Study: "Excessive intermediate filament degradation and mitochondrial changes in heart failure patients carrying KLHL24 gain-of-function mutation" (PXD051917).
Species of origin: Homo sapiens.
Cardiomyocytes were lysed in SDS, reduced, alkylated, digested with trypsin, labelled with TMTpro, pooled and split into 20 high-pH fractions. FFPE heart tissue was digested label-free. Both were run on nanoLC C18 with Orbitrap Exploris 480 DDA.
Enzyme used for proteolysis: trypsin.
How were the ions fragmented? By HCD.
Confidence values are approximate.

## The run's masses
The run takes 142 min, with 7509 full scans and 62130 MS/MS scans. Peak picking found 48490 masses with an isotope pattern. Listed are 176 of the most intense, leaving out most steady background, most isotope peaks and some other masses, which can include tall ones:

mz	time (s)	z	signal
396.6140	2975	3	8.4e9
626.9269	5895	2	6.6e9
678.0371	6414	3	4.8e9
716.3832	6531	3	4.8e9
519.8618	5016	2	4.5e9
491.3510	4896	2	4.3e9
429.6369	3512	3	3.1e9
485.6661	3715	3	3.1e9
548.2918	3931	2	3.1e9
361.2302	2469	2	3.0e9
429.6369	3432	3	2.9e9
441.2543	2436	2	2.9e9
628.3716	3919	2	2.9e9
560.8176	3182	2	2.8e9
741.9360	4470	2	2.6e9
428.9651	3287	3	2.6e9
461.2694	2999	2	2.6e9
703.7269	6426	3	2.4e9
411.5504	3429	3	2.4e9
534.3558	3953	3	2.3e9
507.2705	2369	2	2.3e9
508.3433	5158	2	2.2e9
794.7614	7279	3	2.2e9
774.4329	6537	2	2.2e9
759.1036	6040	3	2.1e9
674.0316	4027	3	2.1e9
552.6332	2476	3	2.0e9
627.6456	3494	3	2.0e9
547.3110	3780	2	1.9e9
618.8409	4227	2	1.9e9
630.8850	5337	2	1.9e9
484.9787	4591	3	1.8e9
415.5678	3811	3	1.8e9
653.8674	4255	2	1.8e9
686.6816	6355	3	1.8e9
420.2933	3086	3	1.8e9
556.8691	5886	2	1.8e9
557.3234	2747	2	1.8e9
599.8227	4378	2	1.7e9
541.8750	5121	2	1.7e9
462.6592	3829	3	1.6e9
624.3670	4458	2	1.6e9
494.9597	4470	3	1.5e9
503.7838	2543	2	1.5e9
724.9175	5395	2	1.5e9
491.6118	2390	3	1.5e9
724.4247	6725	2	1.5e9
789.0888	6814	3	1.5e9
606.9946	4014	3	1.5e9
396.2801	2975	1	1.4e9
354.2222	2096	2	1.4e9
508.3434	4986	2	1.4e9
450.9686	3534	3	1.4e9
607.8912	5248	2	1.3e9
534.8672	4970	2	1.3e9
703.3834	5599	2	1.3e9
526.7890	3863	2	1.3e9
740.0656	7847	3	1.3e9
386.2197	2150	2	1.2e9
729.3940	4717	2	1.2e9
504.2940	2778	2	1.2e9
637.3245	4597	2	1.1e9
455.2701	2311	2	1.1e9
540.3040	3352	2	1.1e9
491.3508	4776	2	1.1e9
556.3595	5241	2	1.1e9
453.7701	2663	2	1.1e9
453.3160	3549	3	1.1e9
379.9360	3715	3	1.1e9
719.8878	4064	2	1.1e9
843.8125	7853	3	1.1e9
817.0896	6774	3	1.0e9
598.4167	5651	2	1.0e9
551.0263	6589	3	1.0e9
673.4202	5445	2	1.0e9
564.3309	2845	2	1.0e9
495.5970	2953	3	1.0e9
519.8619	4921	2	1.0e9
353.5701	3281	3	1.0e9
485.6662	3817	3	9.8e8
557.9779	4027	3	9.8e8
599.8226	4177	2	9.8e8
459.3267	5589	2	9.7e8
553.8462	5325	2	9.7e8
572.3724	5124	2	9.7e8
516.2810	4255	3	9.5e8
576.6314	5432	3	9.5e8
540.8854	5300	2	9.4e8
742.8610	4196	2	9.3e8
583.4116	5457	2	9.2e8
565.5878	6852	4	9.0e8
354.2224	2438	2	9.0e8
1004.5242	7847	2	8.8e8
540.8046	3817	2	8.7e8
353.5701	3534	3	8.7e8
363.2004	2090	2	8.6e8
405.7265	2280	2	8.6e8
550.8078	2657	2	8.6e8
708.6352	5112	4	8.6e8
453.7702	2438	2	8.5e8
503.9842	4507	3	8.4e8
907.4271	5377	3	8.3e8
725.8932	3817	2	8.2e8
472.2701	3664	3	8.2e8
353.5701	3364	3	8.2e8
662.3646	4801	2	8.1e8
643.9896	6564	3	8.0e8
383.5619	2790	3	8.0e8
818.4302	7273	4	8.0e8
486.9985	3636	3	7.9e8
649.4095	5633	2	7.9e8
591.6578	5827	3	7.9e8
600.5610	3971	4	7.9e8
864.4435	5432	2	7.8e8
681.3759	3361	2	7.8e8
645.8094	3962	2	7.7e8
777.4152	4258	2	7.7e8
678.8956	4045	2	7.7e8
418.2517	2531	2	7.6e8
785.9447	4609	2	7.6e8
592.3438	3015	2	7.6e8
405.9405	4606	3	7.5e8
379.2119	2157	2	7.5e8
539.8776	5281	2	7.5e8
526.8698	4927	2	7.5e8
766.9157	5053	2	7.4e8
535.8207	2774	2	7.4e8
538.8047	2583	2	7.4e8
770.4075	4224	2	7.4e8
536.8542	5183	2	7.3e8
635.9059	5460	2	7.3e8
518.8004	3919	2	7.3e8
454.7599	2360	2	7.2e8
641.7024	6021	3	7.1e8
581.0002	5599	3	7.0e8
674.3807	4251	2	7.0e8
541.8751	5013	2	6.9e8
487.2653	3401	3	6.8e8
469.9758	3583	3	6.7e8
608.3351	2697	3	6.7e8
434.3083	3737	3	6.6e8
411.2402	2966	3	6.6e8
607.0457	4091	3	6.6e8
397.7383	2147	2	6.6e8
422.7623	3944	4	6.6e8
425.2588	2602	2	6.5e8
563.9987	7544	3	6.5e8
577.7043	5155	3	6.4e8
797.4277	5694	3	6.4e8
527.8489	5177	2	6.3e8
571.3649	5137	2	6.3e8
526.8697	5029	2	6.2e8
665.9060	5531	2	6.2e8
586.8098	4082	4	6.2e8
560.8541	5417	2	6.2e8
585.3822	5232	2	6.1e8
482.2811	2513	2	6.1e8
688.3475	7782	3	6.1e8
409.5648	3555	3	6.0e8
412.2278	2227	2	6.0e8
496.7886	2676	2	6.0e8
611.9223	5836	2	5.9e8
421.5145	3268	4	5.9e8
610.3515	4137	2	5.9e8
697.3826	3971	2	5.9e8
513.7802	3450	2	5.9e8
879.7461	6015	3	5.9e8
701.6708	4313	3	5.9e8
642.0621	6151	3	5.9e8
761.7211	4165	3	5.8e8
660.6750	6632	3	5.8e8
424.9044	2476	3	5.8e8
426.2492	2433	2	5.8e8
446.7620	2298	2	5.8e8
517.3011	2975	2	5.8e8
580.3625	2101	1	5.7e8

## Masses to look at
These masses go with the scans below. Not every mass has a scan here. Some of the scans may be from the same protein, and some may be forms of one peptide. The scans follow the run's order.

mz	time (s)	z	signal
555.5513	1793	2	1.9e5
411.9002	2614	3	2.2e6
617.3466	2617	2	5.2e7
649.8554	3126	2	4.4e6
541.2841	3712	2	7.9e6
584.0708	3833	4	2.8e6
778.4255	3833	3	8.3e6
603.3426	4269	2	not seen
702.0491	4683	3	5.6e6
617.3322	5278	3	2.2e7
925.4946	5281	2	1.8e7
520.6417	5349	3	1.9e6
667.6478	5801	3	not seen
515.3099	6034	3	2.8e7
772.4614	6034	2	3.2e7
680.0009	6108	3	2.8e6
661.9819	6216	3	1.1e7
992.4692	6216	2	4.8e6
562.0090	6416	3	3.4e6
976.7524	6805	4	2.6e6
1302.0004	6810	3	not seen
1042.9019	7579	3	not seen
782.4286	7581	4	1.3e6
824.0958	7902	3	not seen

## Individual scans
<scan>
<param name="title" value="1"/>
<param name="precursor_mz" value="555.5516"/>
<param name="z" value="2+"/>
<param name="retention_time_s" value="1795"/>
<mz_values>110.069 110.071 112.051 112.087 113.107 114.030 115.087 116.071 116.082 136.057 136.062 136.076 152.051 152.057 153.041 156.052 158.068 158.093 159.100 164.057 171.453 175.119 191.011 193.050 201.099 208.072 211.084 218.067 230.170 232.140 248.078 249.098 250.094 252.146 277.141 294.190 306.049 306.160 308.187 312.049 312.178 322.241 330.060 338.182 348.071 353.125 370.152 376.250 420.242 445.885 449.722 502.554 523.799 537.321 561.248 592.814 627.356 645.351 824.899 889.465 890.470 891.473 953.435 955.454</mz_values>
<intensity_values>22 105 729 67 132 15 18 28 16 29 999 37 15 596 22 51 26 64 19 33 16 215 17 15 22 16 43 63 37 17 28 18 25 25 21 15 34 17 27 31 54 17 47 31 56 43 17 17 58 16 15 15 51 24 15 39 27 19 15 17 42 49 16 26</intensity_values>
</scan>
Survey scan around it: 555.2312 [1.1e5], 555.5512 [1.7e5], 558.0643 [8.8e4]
Candidate: unassigned

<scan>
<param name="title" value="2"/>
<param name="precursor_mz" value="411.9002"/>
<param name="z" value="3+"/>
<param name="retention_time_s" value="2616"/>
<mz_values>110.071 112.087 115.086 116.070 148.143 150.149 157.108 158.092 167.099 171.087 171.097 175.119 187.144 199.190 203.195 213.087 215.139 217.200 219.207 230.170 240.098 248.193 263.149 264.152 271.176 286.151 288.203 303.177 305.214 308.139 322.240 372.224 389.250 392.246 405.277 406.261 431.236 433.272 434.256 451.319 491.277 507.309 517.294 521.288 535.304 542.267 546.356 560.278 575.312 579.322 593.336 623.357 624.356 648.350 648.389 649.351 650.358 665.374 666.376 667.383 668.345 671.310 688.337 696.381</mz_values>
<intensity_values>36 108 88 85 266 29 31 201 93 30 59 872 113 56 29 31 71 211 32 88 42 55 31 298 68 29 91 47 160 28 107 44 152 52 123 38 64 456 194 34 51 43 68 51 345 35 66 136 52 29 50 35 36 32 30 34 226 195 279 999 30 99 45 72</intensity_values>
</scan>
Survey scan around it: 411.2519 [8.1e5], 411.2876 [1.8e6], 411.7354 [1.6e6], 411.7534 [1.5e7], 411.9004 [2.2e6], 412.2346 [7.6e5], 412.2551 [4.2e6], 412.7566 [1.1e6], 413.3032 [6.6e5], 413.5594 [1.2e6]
Candidate: [+304.2071]-QLQEQQR - 99%
Explained peaks: 112.087 = immonium R-NH3 | 157.108 = y1-H2O | 158.092 = y1-NH3 | 175.119 = y1 | 286.151 = y2-NH3 | 303.177 = y2 | 305.214 = tag ion | 405.277 = a1 | 431.236 = y3 | 433.272 = b1 | 542.267 = y4-H2O | 546.356 = b2 | 560.278 = y4 | 671.310 = y5-NH3 | 688.337 = y5

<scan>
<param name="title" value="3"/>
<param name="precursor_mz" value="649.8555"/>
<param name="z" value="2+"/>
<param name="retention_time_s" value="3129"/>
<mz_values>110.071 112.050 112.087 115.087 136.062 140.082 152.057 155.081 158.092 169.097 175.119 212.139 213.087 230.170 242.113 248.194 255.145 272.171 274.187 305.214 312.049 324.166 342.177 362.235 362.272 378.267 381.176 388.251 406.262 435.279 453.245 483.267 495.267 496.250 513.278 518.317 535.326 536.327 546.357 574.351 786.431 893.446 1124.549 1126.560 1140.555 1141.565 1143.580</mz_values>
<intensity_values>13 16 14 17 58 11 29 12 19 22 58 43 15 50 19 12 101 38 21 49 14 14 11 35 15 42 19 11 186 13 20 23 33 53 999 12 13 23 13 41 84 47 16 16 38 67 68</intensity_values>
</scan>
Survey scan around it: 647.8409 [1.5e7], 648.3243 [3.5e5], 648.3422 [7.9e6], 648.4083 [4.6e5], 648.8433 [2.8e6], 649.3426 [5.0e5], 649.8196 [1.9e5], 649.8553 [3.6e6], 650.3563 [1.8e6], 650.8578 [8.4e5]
Candidate: [+304.2071]-TPAPDPGSPR - 99%
Explained peaks: 112.087 = immonium R-NH3 | 155.081 = internal PG | 158.092 = y1-NH3 | 169.097 = internal PA | 175.119 = y1 | 213.087 = internal PD | 242.113 = internal PGS | 255.145 = y2-NH3 | 272.171 = y2 | 305.214 = tag ion | 342.177 = y3-NH3 | 378.267 = a1 | 381.176 = internal PAPD | 406.262 = b1 | 495.267 = y5-H2O | 496.250 = y5-NH3 | 513.278 = y5 | 546.357 = a3 | 574.351 = b3 | 786.431 = b5 | 893.446 = y9

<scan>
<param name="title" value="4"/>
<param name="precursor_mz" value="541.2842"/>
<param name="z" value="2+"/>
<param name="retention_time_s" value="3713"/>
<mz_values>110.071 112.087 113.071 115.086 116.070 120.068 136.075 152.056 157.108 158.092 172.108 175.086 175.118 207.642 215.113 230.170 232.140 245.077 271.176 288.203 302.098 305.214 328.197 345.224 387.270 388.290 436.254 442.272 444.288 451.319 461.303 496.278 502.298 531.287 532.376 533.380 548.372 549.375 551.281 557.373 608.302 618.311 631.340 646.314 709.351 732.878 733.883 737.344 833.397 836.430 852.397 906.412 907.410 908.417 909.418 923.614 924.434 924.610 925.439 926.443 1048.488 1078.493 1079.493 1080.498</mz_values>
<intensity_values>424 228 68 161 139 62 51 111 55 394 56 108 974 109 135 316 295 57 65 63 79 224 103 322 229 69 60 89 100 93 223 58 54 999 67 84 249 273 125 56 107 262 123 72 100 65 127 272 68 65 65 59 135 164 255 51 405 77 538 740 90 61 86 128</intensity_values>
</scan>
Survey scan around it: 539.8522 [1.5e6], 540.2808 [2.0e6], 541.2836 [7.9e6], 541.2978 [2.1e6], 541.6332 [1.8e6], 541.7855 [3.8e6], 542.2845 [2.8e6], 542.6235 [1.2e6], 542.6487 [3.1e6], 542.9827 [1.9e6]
Candidate: [+304.2071]-MDGELGR - 90%
Explained peaks: 112.087 = immonium R-NH3 | 157.108 = y1-H2O | 158.092 = y1-NH3 | 175.118 = y1 | 215.113 = y2-NH3 | 232.140 = y2 | 302.098 = internal DGE | 305.214 = tag ion | 328.197 = y3-NH3 | 345.224 = y3 | 436.254 = b1 | 531.287 = y5 | 551.281 = b2 | 608.302 = b3 | 646.314 = y6 | 709.351 = a4 | 737.344 = b4

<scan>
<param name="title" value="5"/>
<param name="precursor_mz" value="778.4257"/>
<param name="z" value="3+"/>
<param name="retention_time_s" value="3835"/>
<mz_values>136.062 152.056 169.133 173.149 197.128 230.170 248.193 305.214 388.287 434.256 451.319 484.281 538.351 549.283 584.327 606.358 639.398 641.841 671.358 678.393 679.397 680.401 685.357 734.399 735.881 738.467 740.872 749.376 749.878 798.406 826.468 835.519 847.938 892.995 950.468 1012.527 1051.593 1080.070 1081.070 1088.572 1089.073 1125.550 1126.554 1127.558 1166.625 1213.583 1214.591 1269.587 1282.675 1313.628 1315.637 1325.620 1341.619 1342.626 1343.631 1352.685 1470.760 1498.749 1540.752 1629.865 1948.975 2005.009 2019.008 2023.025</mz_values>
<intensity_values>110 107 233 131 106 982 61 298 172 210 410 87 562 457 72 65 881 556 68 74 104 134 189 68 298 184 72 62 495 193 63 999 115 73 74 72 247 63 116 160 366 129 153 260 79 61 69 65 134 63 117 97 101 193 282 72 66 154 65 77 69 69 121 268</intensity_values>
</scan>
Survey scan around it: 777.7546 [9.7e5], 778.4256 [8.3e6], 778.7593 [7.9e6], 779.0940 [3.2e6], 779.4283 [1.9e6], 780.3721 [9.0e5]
Candidate: [+304.2071]-EDK[+304.2071]GEDSEPVTSK[+304.2071] - 99%
Explained peaks: 169.133 = internal PV-CO | 197.128 = internal PV | 305.214 = tag ion | 434.256 = b1 | 451.319 = y1 | 538.351 = y2 | 549.283 = b2 | 584.327 = b5^2 | 639.398 = y3 | 641.841 = b6^2 | 685.357 = b7^2 | 734.399 = internal DK[+304.2071]GE | 738.467 = y4 | 740.872 = b8-H2O^2 | 749.878 = b8^2 | 798.406 = b9^2 | 835.519 = y5 | 847.938 = b10^2 | 892.995 = y11^2 | 1051.593 = y7 | 1166.625 = y8 | 1282.675 = b6 | 1352.685 = y10 | 1470.760 = a8 | 1498.749 = b8

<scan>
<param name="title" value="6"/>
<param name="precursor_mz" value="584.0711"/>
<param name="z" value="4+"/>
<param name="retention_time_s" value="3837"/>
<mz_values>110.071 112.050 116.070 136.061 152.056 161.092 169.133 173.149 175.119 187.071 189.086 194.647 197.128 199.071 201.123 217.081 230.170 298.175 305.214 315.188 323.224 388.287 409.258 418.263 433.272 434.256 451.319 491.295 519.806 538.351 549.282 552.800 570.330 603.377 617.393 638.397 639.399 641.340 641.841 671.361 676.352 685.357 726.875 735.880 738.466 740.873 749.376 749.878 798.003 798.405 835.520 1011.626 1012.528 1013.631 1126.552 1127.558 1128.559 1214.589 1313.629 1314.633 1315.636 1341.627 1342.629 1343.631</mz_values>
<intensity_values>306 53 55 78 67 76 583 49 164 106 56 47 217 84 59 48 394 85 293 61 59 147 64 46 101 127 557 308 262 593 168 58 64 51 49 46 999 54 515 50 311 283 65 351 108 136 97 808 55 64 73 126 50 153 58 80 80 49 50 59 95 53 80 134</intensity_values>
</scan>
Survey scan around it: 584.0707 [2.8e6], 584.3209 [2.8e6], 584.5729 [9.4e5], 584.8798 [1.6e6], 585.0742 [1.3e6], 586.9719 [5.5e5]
Same neutral mass as scan 5, in a different charge state and at about the same time. The peaks in common include scan 5's b7^2, b8^2, b9^2, y1, y2, y3, y4 and y5.
Candidate: [+304.2071]-EDK[+304.2071]GEDSEPVTSK[+304.2071] - 99%
Explained peaks: 161.092 = internal TS-CO | 169.133 = internal PV-CO | 187.071 = internal GE | 189.086 = internal TS | 197.128 = internal PV | 199.071 = internal SE-H2O | 201.123 = internal VT | 217.081 = internal SE | 298.175 = internal PVT | 305.214 = tag ion | 409.258 = y5-H2O^2 | 418.263 = y5^2 | 434.256 = b1 | 451.319 = y1 | 491.295 = b3^2 | 519.806 = b4^2 | 538.351 = y2 | 549.282 = b2 | 639.399 = y3 | 641.841 = b6^2 | 676.352 = b7-H2O^2 | 685.357 = b7^2 | 738.466 = y4 | 740.873 = b8-H2O^2 | 749.878 = b8^2 | 798.405 = b9^2 | 835.520 = y5

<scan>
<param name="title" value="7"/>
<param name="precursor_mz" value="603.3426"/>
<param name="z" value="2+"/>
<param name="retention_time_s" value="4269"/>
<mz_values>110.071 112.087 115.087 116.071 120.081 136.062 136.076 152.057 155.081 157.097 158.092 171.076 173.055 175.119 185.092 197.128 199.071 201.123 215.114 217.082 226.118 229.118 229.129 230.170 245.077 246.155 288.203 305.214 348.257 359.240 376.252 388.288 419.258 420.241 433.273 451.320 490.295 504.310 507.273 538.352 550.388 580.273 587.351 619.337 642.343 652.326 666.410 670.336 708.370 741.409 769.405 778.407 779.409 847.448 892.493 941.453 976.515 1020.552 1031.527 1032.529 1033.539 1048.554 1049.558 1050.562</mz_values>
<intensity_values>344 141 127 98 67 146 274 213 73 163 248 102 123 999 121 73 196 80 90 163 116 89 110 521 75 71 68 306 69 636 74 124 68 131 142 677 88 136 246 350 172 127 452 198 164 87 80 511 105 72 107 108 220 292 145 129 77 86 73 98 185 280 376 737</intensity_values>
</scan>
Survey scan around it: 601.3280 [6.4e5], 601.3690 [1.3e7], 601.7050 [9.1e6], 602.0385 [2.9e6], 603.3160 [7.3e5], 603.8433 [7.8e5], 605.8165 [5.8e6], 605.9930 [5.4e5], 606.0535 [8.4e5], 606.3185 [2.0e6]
Candidate: [+304.2071]-QADLDLAR - 99%
Explained peaks: 112.087 = immonium R-NH3 | 158.092 = y1-NH3 | 175.119 = y1 | 229.129 = y2-NH3 | 246.155 = y2 | 305.214 = tag ion | 359.240 = y3 | 433.273 = b1 | 504.310 = b2 | 587.351 = y5 | 619.337 = b3 | 847.448 = b5

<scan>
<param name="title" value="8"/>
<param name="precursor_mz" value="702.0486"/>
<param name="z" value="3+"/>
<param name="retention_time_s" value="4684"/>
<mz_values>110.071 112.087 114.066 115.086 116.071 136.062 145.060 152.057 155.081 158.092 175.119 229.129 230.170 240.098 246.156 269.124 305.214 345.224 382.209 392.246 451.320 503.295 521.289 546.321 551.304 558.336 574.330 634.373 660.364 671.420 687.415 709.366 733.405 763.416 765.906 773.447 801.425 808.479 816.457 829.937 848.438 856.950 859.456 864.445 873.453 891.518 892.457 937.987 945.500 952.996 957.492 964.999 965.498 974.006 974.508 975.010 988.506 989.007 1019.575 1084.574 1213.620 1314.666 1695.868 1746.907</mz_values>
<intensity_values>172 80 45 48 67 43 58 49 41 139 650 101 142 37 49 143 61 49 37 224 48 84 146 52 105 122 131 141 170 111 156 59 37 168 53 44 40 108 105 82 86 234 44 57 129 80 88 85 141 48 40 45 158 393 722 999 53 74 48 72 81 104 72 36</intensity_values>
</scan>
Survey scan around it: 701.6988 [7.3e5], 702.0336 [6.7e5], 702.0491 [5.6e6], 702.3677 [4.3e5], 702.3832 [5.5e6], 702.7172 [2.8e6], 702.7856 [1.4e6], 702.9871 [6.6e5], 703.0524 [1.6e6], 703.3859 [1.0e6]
Candidate: [+304.2071]-SPGNLTEREELAGSLAR - 99%
Explained peaks: 112.087 = immonium R-NH3 | 145.060 = internal GS | 155.081 = internal PG | 158.092 = y1-NH3 | 175.119 = y1 | 229.129 = y2-NH3 | 246.156 = y2 | 269.124 = internal PGN | 305.214 = tag ion | 382.209 = internal PGNL | 392.246 = b1 | 503.295 = y5 | 546.321 = b3 | 551.304 = y10^2 | 574.330 = y6 | 660.364 = b4 | 687.415 = y7 | 709.366 = b10^2 | 765.906 = b11^2 | 773.447 = b5 | 801.425 = b12^2 | 816.457 = y8 | 829.937 = b13^2 | 848.438 = y16-NH3^2 | 856.950 = y16^2 | 864.445 = b14-H2O^2 | 873.453 = b14^2 | 945.500 = y9 | 1084.574 = y10-NH3 | 1213.620 = y11-NH3 | 1314.666 = y12-NH3 | 1695.868 = y16-NH3
Probably co-isolated: [+304.2071]-SELEEQQM[+15.9949]HLNVGLR/3 at m/z 701.70, with 345.224 = y3 | 521.289 = b2 | 558.336 = y5 | 634.373 = b3 | 671.420 = y6 | 763.416 = b4 | 808.479 = y7 | 892.457 = b5

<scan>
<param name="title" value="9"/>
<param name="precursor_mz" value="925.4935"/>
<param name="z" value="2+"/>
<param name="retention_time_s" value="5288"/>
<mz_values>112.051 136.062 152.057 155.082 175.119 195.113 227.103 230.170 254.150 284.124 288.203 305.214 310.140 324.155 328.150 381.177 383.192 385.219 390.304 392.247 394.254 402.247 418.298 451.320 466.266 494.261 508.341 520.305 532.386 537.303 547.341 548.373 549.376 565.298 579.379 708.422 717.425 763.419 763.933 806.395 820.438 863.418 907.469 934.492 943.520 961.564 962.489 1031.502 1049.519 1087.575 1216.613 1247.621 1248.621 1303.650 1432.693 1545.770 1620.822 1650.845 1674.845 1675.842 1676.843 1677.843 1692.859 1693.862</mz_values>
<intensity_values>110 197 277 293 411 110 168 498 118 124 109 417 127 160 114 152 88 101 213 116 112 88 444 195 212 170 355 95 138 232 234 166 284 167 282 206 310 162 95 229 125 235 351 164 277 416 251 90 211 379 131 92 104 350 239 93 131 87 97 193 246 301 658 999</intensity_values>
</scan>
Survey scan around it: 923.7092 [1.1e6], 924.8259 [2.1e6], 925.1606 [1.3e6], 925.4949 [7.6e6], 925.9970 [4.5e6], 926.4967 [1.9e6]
Candidate: [+304.2071]-LESEGSPETLTNLR - 99%
Explained peaks: 175.119 = y1 | 288.203 = y2 | 305.214 = tag ion | 310.140 = internal PET-H2O | 328.150 = internal PET | 385.219 = y3-NH3 | 390.304 = a1 | 402.247 = y3 | 418.298 = b1 | 547.341 = b2 | 717.425 = y6 | 763.419 = b4 | 820.438 = b5 | 907.469 = b6 | 943.520 = y8 | 1087.575 = y10 | 1216.613 = y11 | 1303.650 = y12 | 1432.693 = y13 | 1545.770 = b12-NH3
Probably co-isolated: [+304.2071]-SQGGGDGVSPTPPEGLAPGVEAGK[+304.2071]/3 at m/z 924.83, with 451.320 = y1 | 508.341 = y2 | 520.305 = b2 | 579.379 = y3 | 708.422 = y4 | 806.395 = b6 | 863.418 = b7 | 961.564 = y7 | 962.489 = b8 | 1049.519 = b9 | 1247.621 = b11

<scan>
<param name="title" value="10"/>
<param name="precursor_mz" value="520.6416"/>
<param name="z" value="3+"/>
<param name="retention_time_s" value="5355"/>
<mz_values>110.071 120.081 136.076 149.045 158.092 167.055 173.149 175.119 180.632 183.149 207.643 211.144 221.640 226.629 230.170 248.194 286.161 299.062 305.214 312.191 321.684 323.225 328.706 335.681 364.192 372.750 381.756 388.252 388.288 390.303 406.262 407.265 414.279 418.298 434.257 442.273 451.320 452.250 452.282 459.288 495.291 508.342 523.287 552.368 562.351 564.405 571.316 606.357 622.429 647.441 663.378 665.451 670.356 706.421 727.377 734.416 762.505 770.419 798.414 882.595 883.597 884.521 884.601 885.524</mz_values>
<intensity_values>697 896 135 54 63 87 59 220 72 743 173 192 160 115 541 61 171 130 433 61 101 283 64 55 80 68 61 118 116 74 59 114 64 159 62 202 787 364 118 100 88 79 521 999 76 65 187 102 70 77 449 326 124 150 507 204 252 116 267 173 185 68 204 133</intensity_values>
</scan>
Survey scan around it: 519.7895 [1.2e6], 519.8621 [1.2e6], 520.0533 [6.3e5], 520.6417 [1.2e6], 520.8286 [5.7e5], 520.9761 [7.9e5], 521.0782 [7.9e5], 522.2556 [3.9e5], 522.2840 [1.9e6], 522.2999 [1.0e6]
Candidate: [+304.2071]-M[+15.9949]AFGAPLTK[+304.2071] - 99%
Explained peaks: 120.081 = immonium F | 305.214 = tag ion | 312.191 = internal PLT | 372.750 = y4-H2O^2 | 381.756 = y4^2 | 451.320 = y1 | 452.250 = b1 | 459.288 = b2-CH4SO | 495.291 = a2 | 523.287 = b2 | 552.368 = y2 | 606.357 = b3-CH4SO | 647.441 = y3-H2O | 663.378 = b4-CH4SO | 665.451 = y3 | 670.356 = b3 | 727.377 = b4 | 734.416 = b5-CH4SO | 762.505 = y4 | 770.419 = a5 | 798.414 = b5

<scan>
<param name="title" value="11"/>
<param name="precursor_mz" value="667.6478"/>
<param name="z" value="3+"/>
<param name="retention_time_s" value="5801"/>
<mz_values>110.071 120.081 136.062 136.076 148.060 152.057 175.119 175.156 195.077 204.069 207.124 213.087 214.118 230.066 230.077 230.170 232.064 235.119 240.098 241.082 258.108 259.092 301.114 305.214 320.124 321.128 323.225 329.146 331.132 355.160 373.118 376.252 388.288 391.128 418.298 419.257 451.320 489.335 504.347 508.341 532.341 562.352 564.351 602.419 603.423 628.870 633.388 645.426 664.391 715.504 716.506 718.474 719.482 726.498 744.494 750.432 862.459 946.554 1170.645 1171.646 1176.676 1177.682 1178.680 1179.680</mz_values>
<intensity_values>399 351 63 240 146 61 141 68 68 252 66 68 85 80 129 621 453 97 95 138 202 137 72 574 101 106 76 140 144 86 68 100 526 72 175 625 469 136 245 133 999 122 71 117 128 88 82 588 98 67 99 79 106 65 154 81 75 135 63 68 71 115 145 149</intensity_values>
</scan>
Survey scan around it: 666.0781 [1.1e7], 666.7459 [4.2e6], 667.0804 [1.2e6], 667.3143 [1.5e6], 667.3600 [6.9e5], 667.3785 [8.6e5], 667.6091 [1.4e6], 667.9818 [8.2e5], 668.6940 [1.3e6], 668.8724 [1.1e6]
Candidate: [+304.2071]-NILVSDM[+15.9949]EMNEQQE via the M+1 peak - 45% or [+304.2071]-NILVSDMEM[+15.9949]NEQQE via the M+1 peak - 35% or another sequence or form - 20%
Explained peaks, assuming the first: 148.060 = y1 | 258.108 = y2-H2O | 259.092 = y2-NH3 | 305.214 = tag ion | 419.257 = b1 | 504.347 = a2 | 532.341 = b2 | 645.426 = b3 | 744.494 = b4 | 946.554 = b6

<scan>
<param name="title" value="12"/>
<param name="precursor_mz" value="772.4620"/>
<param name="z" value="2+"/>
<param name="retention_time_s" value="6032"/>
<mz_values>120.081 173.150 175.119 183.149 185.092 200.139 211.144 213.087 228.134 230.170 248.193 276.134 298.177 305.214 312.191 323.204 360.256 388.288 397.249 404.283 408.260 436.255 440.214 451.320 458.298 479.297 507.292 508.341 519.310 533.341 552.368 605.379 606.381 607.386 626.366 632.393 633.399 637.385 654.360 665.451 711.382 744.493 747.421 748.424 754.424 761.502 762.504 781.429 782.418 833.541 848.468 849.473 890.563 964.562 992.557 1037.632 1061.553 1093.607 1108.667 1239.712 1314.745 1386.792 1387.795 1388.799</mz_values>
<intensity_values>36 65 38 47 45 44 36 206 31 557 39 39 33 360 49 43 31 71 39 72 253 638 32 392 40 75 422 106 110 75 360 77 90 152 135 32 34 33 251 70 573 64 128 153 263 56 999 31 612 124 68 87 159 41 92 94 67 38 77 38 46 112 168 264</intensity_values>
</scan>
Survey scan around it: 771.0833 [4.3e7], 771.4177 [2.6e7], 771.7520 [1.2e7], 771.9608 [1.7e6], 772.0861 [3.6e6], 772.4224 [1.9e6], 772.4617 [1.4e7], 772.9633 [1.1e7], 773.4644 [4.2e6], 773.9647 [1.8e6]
Compared with scan 10, the neutral mass is about 15.99 Da lighter. The peaks in common include scan 10's y1, y2, y3 and y4. Moved by the same mass: that scan's b1 to 436.255, b2 to 507.292, b3 to 654.360, b4 to 711.382, b5 to 782.418.
Candidate: [+304.2071]-MAFGAPLTK[+304.2071] - 99%
Explained peaks: 120.081 = immonium F | 183.149 = internal PL-CO | 211.144 = internal PL | 276.134 = internal AFG | 305.214 = tag ion | 312.191 = internal PLT | 408.260 = a1 | 436.255 = b1 | 451.320 = y1 | 479.297 = a2 | 507.292 = b2 | 552.368 = y2 | 626.366 = a3 | 654.360 = b3 | 665.451 = y3 | 711.382 = b4 | 744.493 = y4-H2O | 754.424 = a5 | 762.504 = y4 | 782.418 = b5 | 833.541 = y5 | 890.563 = y6 | 964.562 = a7 | 992.557 = b7 | 1037.632 = y7 | 1093.607 = b8 | 1108.667 = y8

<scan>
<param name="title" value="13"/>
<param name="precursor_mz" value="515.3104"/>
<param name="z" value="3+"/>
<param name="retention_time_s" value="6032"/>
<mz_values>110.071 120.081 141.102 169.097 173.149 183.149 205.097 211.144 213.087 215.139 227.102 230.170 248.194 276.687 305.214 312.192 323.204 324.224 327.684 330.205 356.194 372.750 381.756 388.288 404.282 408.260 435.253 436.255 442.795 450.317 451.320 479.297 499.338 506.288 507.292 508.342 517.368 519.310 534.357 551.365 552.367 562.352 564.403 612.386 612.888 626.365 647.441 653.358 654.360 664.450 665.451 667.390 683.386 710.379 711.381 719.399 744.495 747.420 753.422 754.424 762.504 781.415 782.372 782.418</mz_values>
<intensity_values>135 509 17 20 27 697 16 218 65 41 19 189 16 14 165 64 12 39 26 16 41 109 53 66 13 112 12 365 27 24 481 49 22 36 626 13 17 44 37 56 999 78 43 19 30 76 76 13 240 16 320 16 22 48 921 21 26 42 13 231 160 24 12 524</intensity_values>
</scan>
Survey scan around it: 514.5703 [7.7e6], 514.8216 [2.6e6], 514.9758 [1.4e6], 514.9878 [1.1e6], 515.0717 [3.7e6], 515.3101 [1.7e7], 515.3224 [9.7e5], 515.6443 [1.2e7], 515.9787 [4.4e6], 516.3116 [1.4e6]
Same neutral mass as scan 12, in a different charge state and at about the same time. Shared peaks include that scan's b2, b3, b4, b5, y1, y2, y3 and y4.
Candidate: [+304.2071]-MAFGAPLTK[+304.2071] - 99%
Explained peaks: 120.081 = immonium F | 141.102 = internal AP-CO | 169.097 = internal AP | 183.149 = internal PL-CO | 205.097 = internal FG | 211.144 = internal PL | 215.139 = internal LT | 276.687 = y2^2 | 305.214 = tag ion | 312.192 = internal PLT | 324.224 = y3-H2O^2 | 372.750 = y4-H2O^2 | 381.756 = y4^2 | 408.260 = a1 | 436.255 = b1 | 451.320 = y1 | 479.297 = a2 | 507.292 = b2 | 534.357 = y2-H2O | 552.367 = y2 | 626.365 = a3 | 647.441 = y3-H2O | 654.360 = b3 | 665.451 = y3 | 683.386 = a4 | 711.381 = b4 | 744.495 = y4-H2O | 754.424 = a5 | 762.504 = y4 | 782.418 = b5

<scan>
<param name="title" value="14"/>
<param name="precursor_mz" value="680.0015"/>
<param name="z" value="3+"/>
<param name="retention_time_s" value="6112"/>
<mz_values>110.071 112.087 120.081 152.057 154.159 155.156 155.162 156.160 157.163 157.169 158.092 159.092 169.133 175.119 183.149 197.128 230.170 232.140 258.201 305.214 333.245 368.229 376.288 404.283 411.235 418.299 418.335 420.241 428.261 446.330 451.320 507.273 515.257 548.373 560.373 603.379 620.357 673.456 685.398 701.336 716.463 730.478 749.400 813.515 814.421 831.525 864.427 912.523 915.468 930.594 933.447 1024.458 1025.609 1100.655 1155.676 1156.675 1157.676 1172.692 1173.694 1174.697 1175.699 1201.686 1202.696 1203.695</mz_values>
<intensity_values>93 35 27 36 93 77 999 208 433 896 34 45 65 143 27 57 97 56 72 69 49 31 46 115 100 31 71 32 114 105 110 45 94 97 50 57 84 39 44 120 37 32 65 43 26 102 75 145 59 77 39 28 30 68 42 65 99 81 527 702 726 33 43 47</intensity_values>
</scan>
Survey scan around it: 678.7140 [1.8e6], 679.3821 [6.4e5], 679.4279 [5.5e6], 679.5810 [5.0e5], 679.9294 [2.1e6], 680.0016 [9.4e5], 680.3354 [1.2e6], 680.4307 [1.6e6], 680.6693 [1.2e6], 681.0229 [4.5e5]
Candidate: [+304.2071]-DSLEDC[+57.0215]VTIWGPEGR - 90%
Explained peaks: 112.087 = immonium R-NH3 | 158.092 = y1-NH3 | 159.092 = immonium W | 175.119 = y1 | 232.140 = y2 | 305.214 = tag ion | 420.241 = b1 | 507.273 = b2 | 515.257 = y5 | 620.357 = b3 | 701.336 = y6 | 749.400 = b4 | 814.421 = y7 | 864.427 = b5 | 915.468 = y8 | 1024.458 = b6

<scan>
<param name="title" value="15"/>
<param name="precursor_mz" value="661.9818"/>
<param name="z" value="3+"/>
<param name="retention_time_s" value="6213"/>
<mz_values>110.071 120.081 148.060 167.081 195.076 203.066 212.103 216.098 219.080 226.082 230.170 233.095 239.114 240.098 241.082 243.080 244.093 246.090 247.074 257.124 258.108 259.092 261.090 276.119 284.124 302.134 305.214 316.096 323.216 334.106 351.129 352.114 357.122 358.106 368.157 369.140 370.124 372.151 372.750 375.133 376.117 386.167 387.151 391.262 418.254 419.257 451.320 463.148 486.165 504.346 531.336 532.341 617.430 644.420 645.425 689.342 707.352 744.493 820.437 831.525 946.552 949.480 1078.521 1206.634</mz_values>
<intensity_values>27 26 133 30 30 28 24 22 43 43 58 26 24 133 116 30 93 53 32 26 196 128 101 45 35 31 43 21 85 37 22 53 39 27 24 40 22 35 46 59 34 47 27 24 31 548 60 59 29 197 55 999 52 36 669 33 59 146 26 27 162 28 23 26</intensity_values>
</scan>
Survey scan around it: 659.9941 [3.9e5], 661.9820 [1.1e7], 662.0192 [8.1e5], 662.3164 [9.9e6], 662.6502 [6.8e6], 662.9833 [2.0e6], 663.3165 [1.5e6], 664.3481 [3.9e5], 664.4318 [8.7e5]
Candidate: [+304.2071]-NILVSDMEMNEQQE - 99%
Explained peaks: 148.060 = y1 | 203.066 = internal SD | 216.098 = internal NE-CO | 219.080 = internal DM-CO | 226.082 = internal NE-H2O | 233.095 = internal ME-CO | 243.080 = internal ME-H2O | 244.093 = internal NE | 246.090 = internal MN | 247.074 = internal DM | 257.124 = internal QQ | 258.108 = y2-H2O | 259.092 = y2-NH3 | 261.090 = internal ME | 276.119 = y2 | 284.124 = internal VSD-H2O | 302.134 = internal VSD | 305.214 = tag ion | 316.096 = internal SDM-H2O | 334.106 = internal SDM | 357.122 = internal EMN-H2O | 358.106 = internal DME-H2O | 372.151 = internal NEQ | 375.133 = internal EMN | 376.117 = internal DME | 386.167 = y3-H2O | 387.151 = y3-NH3 | 391.262 = a1 | 419.257 = b1 | 463.148 = internal SDME | 504.346 = a2 | 532.341 = b2 | 617.430 = a3 | 645.425 = b3 | 744.493 = b4 | 831.525 = b5 | 946.552 = b6 | 1206.634 = b8

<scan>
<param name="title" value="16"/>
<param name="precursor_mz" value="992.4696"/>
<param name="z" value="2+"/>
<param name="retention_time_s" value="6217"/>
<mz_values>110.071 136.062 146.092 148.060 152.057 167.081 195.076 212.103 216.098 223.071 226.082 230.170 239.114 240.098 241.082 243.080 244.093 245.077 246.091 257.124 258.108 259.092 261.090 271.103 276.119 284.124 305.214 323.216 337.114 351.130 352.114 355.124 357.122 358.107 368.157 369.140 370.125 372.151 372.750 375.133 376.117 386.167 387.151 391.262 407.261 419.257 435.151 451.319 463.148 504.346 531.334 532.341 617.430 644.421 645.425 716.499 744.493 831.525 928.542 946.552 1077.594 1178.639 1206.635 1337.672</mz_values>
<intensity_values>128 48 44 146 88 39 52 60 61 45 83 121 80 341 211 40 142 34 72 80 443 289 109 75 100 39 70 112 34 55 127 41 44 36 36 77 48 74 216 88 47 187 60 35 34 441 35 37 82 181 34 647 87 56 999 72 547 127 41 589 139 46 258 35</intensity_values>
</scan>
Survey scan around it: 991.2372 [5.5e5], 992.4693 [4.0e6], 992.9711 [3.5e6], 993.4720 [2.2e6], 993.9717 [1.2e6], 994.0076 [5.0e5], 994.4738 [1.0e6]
The same neutral mass as scan 15, at another charge and at about the same time. Shared peaks include scan 15's b2, b3, b4, b5, b6, b8, y1 and y2.
Candidate: [+304.2071]-NILVSDMEMNEQQE - 99%
Explained peaks: 148.060 = y1 | 216.098 = internal NE-CO | 226.082 = internal NE-H2O | 243.080 = internal ME-H2O | 244.093 = internal NE | 246.091 = internal MN | 257.124 = internal QQ | 258.108 = y2-H2O | 259.092 = y2-NH3 | 261.090 = internal ME | 276.119 = y2 | 305.214 = tag ion | 357.122 = internal EMN-H2O | 358.107 = internal DME-H2O | 372.151 = internal NEQ | 375.133 = internal EMN | 376.117 = internal DME | 386.167 = y3-H2O | 387.151 = y3-NH3 | 391.262 = a1 | 419.257 = b1 | 463.148 = internal SDME | 504.346 = a2 | 532.341 = b2 | 617.430 = a3 | 645.425 = b3 | 716.499 = a4 | 744.493 = b4 | 831.525 = b5 | 928.542 = b6-H2O | 946.552 = b6 | 1077.594 = b7 | 1178.639 = a8 | 1206.635 = b8 | 1337.672 = b9

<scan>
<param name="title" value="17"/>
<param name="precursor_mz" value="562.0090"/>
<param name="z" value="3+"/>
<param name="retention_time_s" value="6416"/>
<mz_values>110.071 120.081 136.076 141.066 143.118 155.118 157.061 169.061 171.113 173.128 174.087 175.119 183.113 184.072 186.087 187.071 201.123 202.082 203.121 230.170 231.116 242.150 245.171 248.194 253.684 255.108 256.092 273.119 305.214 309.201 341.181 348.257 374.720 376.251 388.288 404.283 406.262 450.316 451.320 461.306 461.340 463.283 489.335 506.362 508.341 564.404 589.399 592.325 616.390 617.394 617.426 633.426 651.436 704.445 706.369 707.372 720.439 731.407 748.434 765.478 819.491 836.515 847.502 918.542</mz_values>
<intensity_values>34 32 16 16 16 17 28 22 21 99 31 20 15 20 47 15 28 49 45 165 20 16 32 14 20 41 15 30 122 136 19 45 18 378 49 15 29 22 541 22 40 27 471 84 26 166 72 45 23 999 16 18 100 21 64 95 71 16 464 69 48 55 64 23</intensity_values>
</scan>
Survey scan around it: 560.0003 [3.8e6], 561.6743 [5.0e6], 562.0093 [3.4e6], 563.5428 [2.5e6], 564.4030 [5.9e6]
Candidate: none found

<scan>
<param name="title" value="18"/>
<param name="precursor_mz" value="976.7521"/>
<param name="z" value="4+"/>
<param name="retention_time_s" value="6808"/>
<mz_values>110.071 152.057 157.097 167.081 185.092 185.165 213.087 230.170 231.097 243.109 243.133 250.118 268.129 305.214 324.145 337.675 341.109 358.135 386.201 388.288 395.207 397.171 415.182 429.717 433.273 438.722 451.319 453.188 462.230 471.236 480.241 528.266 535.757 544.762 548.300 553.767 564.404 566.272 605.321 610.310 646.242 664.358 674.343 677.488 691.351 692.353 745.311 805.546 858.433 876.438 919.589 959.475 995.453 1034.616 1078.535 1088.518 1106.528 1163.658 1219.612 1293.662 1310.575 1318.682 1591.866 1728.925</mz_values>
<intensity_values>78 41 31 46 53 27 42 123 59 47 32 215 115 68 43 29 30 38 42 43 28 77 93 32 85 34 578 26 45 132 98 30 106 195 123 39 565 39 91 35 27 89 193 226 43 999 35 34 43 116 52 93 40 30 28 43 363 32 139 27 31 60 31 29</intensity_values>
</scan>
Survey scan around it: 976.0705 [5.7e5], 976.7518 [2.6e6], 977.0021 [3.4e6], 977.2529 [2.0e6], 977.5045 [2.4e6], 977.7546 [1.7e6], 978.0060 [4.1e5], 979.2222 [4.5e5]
Candidate: [+304.2071]-QDGSPSTELVSGGSDNQVIHWEIEDNQLLK[+304.2071] - 99%
Explained peaks: 110.071 = immonium H | 157.097 = internal SP-CO | 167.081 = internal SP-H2O | 185.092 = internal SP | 213.087 = internal TE-H2O | 231.097 = internal TE | 243.109 = internal NQ | 243.133 = internal EL | 305.214 = tag ion | 324.145 = internal HW | 358.135 = internal DNQ | 415.182 = internal PSTE | 433.273 = b1 | 451.319 = y1 | 453.188 = internal HWE | 528.266 = internal PSTEL | 548.300 = b2 | 564.404 = y2 | 566.272 = internal IHWE | 605.321 = b3 | 664.358 = a4 | 674.343 = b4-H2O | 677.488 = y3 | 692.353 = b4 | 805.546 = y4 | 858.433 = b6-H2O | 876.438 = b6 | 919.589 = y5 | 959.475 = b7-H2O | 1034.616 = y6 | 1078.535 = a8 | 1088.518 = b8-H2O | 1106.528 = b8 | 1163.658 = y7 | 1219.612 = b9 | 1293.662 = y20^2 | 1318.682 = b10 | 1591.866 = y10 | 1728.925 = y11

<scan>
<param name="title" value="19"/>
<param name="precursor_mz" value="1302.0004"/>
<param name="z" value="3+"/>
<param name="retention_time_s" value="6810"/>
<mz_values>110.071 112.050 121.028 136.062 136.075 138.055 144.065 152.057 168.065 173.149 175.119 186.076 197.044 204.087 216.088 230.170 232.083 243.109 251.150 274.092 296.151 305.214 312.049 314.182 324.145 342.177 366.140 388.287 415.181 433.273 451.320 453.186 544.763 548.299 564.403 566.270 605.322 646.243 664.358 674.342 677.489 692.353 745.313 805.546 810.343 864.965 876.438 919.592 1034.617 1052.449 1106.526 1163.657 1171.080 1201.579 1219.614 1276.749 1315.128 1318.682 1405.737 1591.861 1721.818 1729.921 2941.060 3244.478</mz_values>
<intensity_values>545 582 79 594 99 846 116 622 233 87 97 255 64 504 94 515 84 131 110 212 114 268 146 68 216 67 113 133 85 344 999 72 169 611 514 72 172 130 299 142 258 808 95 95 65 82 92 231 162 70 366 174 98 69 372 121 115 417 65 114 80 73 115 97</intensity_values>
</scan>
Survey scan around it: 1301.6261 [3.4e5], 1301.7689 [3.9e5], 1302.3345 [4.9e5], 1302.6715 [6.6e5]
Same neutral mass as scan 18, in a different charge state and at about the same time. Recurring here: scan 18's y1, y2, y3, y4, y5, y6, y7 and y10.
Candidate: [+304.2071]-QDGSPSTELVSGGSDNQVIHWEIEDNQLLK[+304.2071] - 99%
Explained peaks: 110.071 = immonium H | 243.109 = internal NQ | 251.150 = internal IH | 296.151 = internal HW-CO | 305.214 = tag ion | 324.145 = internal HW | 342.177 = internal NQV | 415.181 = internal PSTE | 433.273 = b1 | 451.320 = y1 | 453.186 = internal HWE | 548.299 = b2 | 564.403 = y2 | 566.270 = internal IHWE | 605.322 = b3 | 664.358 = a4 | 674.342 = b4-H2O | 677.489 = y3 | 692.353 = b4 | 805.546 = y4 | 864.965 = y11^2 | 876.438 = b6 | 919.592 = y5 | 1034.617 = y6 | 1106.526 = b8 | 1163.657 = y7 | 1219.614 = b9 | 1276.749 = y8 | 1318.682 = b10 | 1591.861 = y10 | 1721.818 = b15

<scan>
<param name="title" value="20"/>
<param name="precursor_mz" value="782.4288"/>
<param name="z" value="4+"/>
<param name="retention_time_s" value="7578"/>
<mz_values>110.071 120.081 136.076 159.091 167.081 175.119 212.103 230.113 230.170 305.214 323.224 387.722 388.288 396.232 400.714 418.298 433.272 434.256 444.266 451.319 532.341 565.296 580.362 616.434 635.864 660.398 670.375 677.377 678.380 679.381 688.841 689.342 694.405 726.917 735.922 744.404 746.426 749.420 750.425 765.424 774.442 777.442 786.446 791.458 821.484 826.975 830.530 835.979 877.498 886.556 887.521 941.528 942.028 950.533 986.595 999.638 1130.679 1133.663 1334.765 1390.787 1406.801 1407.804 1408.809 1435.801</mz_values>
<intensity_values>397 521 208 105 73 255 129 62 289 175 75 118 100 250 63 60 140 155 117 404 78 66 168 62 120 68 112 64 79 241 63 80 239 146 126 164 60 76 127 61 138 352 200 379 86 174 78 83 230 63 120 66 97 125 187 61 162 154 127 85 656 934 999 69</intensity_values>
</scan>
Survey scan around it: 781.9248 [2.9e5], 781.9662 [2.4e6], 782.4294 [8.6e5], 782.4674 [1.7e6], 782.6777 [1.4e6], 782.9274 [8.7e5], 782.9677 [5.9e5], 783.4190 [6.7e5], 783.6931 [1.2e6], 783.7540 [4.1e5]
Candidate: [+304.2071]-QVQNLVFHSLTVTQMAFSPNEK[+304.2071] - 99%
Explained peaks: 110.071 = immonium H | 120.081 = immonium F | 212.103 = internal PN | 230.113 = internal TQ | 305.214 = tag ion | 387.722 = y4-NH3^2 | 396.232 = y4^2 | 433.272 = b1 | 451.319 = y1 | 532.341 = b2 | 580.362 = y2 | 635.864 = b8^2 | 660.398 = b3 | 670.375 = b9-H2O^2 | 677.377 = y3-NH3 | 679.381 = b9^2 | 694.405 = y3 | 726.917 = b10-H2O^2 | 735.922 = b10^2 | 774.442 = b4 | 777.442 = b11-H2O^2 | 786.446 = b11^2 | 791.458 = y4 | 826.975 = b12-H2O^2 | 835.979 = b12^2 | 877.498 = b13-H2O^2 | 887.521 = b5 | 941.528 = b14-H2O^2 | 942.028 = b14-NH3^2 | 950.533 = b14^2 | 986.595 = b6 | 1133.663 = b7

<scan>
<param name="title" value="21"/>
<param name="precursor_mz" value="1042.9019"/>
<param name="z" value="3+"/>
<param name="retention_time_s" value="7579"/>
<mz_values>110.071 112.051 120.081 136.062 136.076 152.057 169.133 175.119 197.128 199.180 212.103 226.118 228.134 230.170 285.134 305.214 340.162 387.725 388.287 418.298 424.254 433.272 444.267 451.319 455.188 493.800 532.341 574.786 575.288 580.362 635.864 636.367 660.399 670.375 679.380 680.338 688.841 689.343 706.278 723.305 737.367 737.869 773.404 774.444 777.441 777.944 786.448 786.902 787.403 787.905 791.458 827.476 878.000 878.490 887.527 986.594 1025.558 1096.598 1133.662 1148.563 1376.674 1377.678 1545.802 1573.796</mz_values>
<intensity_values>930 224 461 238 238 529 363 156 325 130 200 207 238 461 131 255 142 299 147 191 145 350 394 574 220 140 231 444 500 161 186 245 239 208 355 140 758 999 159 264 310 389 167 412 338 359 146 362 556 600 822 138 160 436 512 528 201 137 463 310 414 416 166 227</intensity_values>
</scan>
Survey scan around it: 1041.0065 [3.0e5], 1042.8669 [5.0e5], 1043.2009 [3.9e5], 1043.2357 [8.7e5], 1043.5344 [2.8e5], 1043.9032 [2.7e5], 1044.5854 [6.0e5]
The same neutral mass as scan 20, in a different charge state and at about the same time. The peaks in common include scan 20's b6, b7, b8^2, b9^2, b11^2, y1, y2 and y4.
Candidate: [+304.2071]-QVQNLVFHSLTVTQMAFSPNEK[+304.2071] - 99%
Explained peaks: 110.071 = immonium H | 120.081 = immonium F | 212.103 = internal PN | 228.134 = internal VQ | 285.134 = internal FH | 305.214 = tag ion | 433.272 = b1 | 451.319 = y1 | 532.341 = b2 | 580.362 = y2 | 635.864 = b8^2 | 636.367 = b8^2 iso1 | 660.399 = b3 | 670.375 = b9-H2O^2 | 679.380 = b9^2 | 774.444 = b4 | 777.441 = b11-H2O^2 | 777.944 = b11-H2O^2 iso1 | 786.448 = b11^2 | 791.458 = y4 | 878.490 = y5 | 887.527 = b5 | 986.594 = b6 | 1025.558 = y6 | 1096.598 = y7 | 1133.662 = b7

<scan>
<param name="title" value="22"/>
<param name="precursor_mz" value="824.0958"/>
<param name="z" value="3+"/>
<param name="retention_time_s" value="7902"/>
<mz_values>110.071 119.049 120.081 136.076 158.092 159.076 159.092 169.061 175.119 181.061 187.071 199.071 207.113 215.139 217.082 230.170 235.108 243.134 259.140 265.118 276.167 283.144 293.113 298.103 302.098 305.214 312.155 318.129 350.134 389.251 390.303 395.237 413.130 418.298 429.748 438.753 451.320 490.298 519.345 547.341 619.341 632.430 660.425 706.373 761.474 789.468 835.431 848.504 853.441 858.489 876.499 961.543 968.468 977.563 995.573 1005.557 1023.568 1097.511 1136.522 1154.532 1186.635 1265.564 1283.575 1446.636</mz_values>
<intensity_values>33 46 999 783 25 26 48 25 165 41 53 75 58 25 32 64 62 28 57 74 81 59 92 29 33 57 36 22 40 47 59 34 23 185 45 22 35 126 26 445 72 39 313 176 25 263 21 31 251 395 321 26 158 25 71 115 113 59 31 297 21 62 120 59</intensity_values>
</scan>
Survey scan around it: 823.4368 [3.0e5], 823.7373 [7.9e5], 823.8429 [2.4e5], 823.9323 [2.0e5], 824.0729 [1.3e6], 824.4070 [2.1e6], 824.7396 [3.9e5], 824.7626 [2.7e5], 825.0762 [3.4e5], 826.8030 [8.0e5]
Candidate: [+304.2071]-AWITNAWEASAAVVFASTDR - 60% or [+304.2071]-ELLEGLDYSVDVEENLTAR via the M+1 peak - 5% or another sequence or form - 35%
Explained peaks, assuming the first: 120.081 = immonium F | 158.092 = y1-NH3 | 159.092 = immonium W | 175.119 = y1 | 305.214 = tag ion | 961.543 = b6
Probably co-isolated: [+304.2071]-IEIESFYEGEDFSETLTR/3 at m/z 823.74, with 276.167 = y2 | 389.251 = y3 | 490.298 = y4 | 547.341 = b2 | 619.341 = y5 | 660.425 = b3 | 706.373 = y6 | 789.468 = b4 | 853.441 = y7 | 876.499 = b5 | 968.468 = y8 | 1023.568 = b6 | 1097.511 = y9 | 1154.532 = y10 | 1186.635 = b7 | 1283.575 = y11 | 1446.636 = y12

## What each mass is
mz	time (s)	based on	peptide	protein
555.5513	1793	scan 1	not assigned	-
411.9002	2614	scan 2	[+304.2071]-QLQEQQR	ENAH
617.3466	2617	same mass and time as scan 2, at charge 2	[+304.2071]-QLQEQQR	ENAH
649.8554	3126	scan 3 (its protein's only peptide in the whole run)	[+304.2071]-TPAPDPGSPR	DNAJC30 (rests on one peptide)
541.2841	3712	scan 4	[+304.2071]-MDGELGR	SHARPIN
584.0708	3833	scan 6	[+304.2071]-EDK[+304.2071]GEDSEPVTSK[+304.2071]	ENAH
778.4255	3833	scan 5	[+304.2071]-EDK[+304.2071]GEDSEPVTSK[+304.2071]	ENAH
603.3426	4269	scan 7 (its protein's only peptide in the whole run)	[+304.2071]-QADLDLAR	SREBF2 (or a close relative) (rests on one peptide)
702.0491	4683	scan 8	[+304.2071]-SPGNLTEREELAGSLAR	SHARPIN
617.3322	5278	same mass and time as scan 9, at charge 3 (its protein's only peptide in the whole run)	[+304.2071]-LESEGSPETLTNLR	HACD3 (rests on one peptide)
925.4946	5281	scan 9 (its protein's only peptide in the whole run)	[+304.2071]-LESEGSPETLTNLR	HACD3 (rests on one peptide)
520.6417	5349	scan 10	[+304.2071]-M[+15.9949]AFGAPLTK[+304.2071]	ACADS
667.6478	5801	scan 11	[+304.2071]-NILVSDM[+15.9949]EMNEQQE via the M+1 peak (only a guess)	MRC2, if the peptide is right
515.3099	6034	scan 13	[+304.2071]-MAFGAPLTK[+304.2071]	ACADS
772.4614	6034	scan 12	[+304.2071]-MAFGAPLTK[+304.2071]	ACADS
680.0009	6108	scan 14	[+304.2071]-DSLEDC[+57.0215]VTIWGPEGR	MRC2
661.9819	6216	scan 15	[+304.2071]-NILVSDMEMNEQQE	MRC2
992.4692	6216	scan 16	[+304.2071]-NILVSDMEMNEQQE	MRC2
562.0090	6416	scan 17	not assigned	-
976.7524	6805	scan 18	[+304.2071]-QDGSPSTELVSGGSDNQVIHWEIEDNQLLK[+304.2071]	ELP2
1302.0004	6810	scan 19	[+304.2071]-QDGSPSTELVSGGSDNQVIHWEIEDNQLLK[+304.2071]	ELP2
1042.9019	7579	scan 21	[+304.2071]-QVQNLVFHSLTVTQMAFSPNEK[+304.2071]	ELP2
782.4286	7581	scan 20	[+304.2071]-QVQNLVFHSLTVTQMAFSPNEK[+304.2071]	ELP2
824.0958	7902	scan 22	[+304.2071]-AWITNAWEASAAVVFASTDR (uncertain)	ACADS, if the peptide is right

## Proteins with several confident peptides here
- Scans 2, 5 and 6: 2 peptides of Protein enabled homolog (ENAH, Q8N8S7). These scans cover residues 146-152 and 471-483 of its 591 residues.
- Scans 4 and 8: 2 peptides of Sharpin (SHARPIN, Q9H0F6). These scans cover residues 165-181 and 319-325 of its 387 residues.
- Scans 14, 15 and 16: 2 peptides of C-type mannose receptor 2 (MRC2, Q9UBG0). These scans cover residues 476-490 and 1466-1479 of its 1479 residues. Scan 11 may belong here too.
- Scans 18, 19, 20 and 21: 2 peptides of Elongator complex protein 2 (ELP2, Q6IA86). These scans cover residues 70-99 and 606-627 of its 826 residues.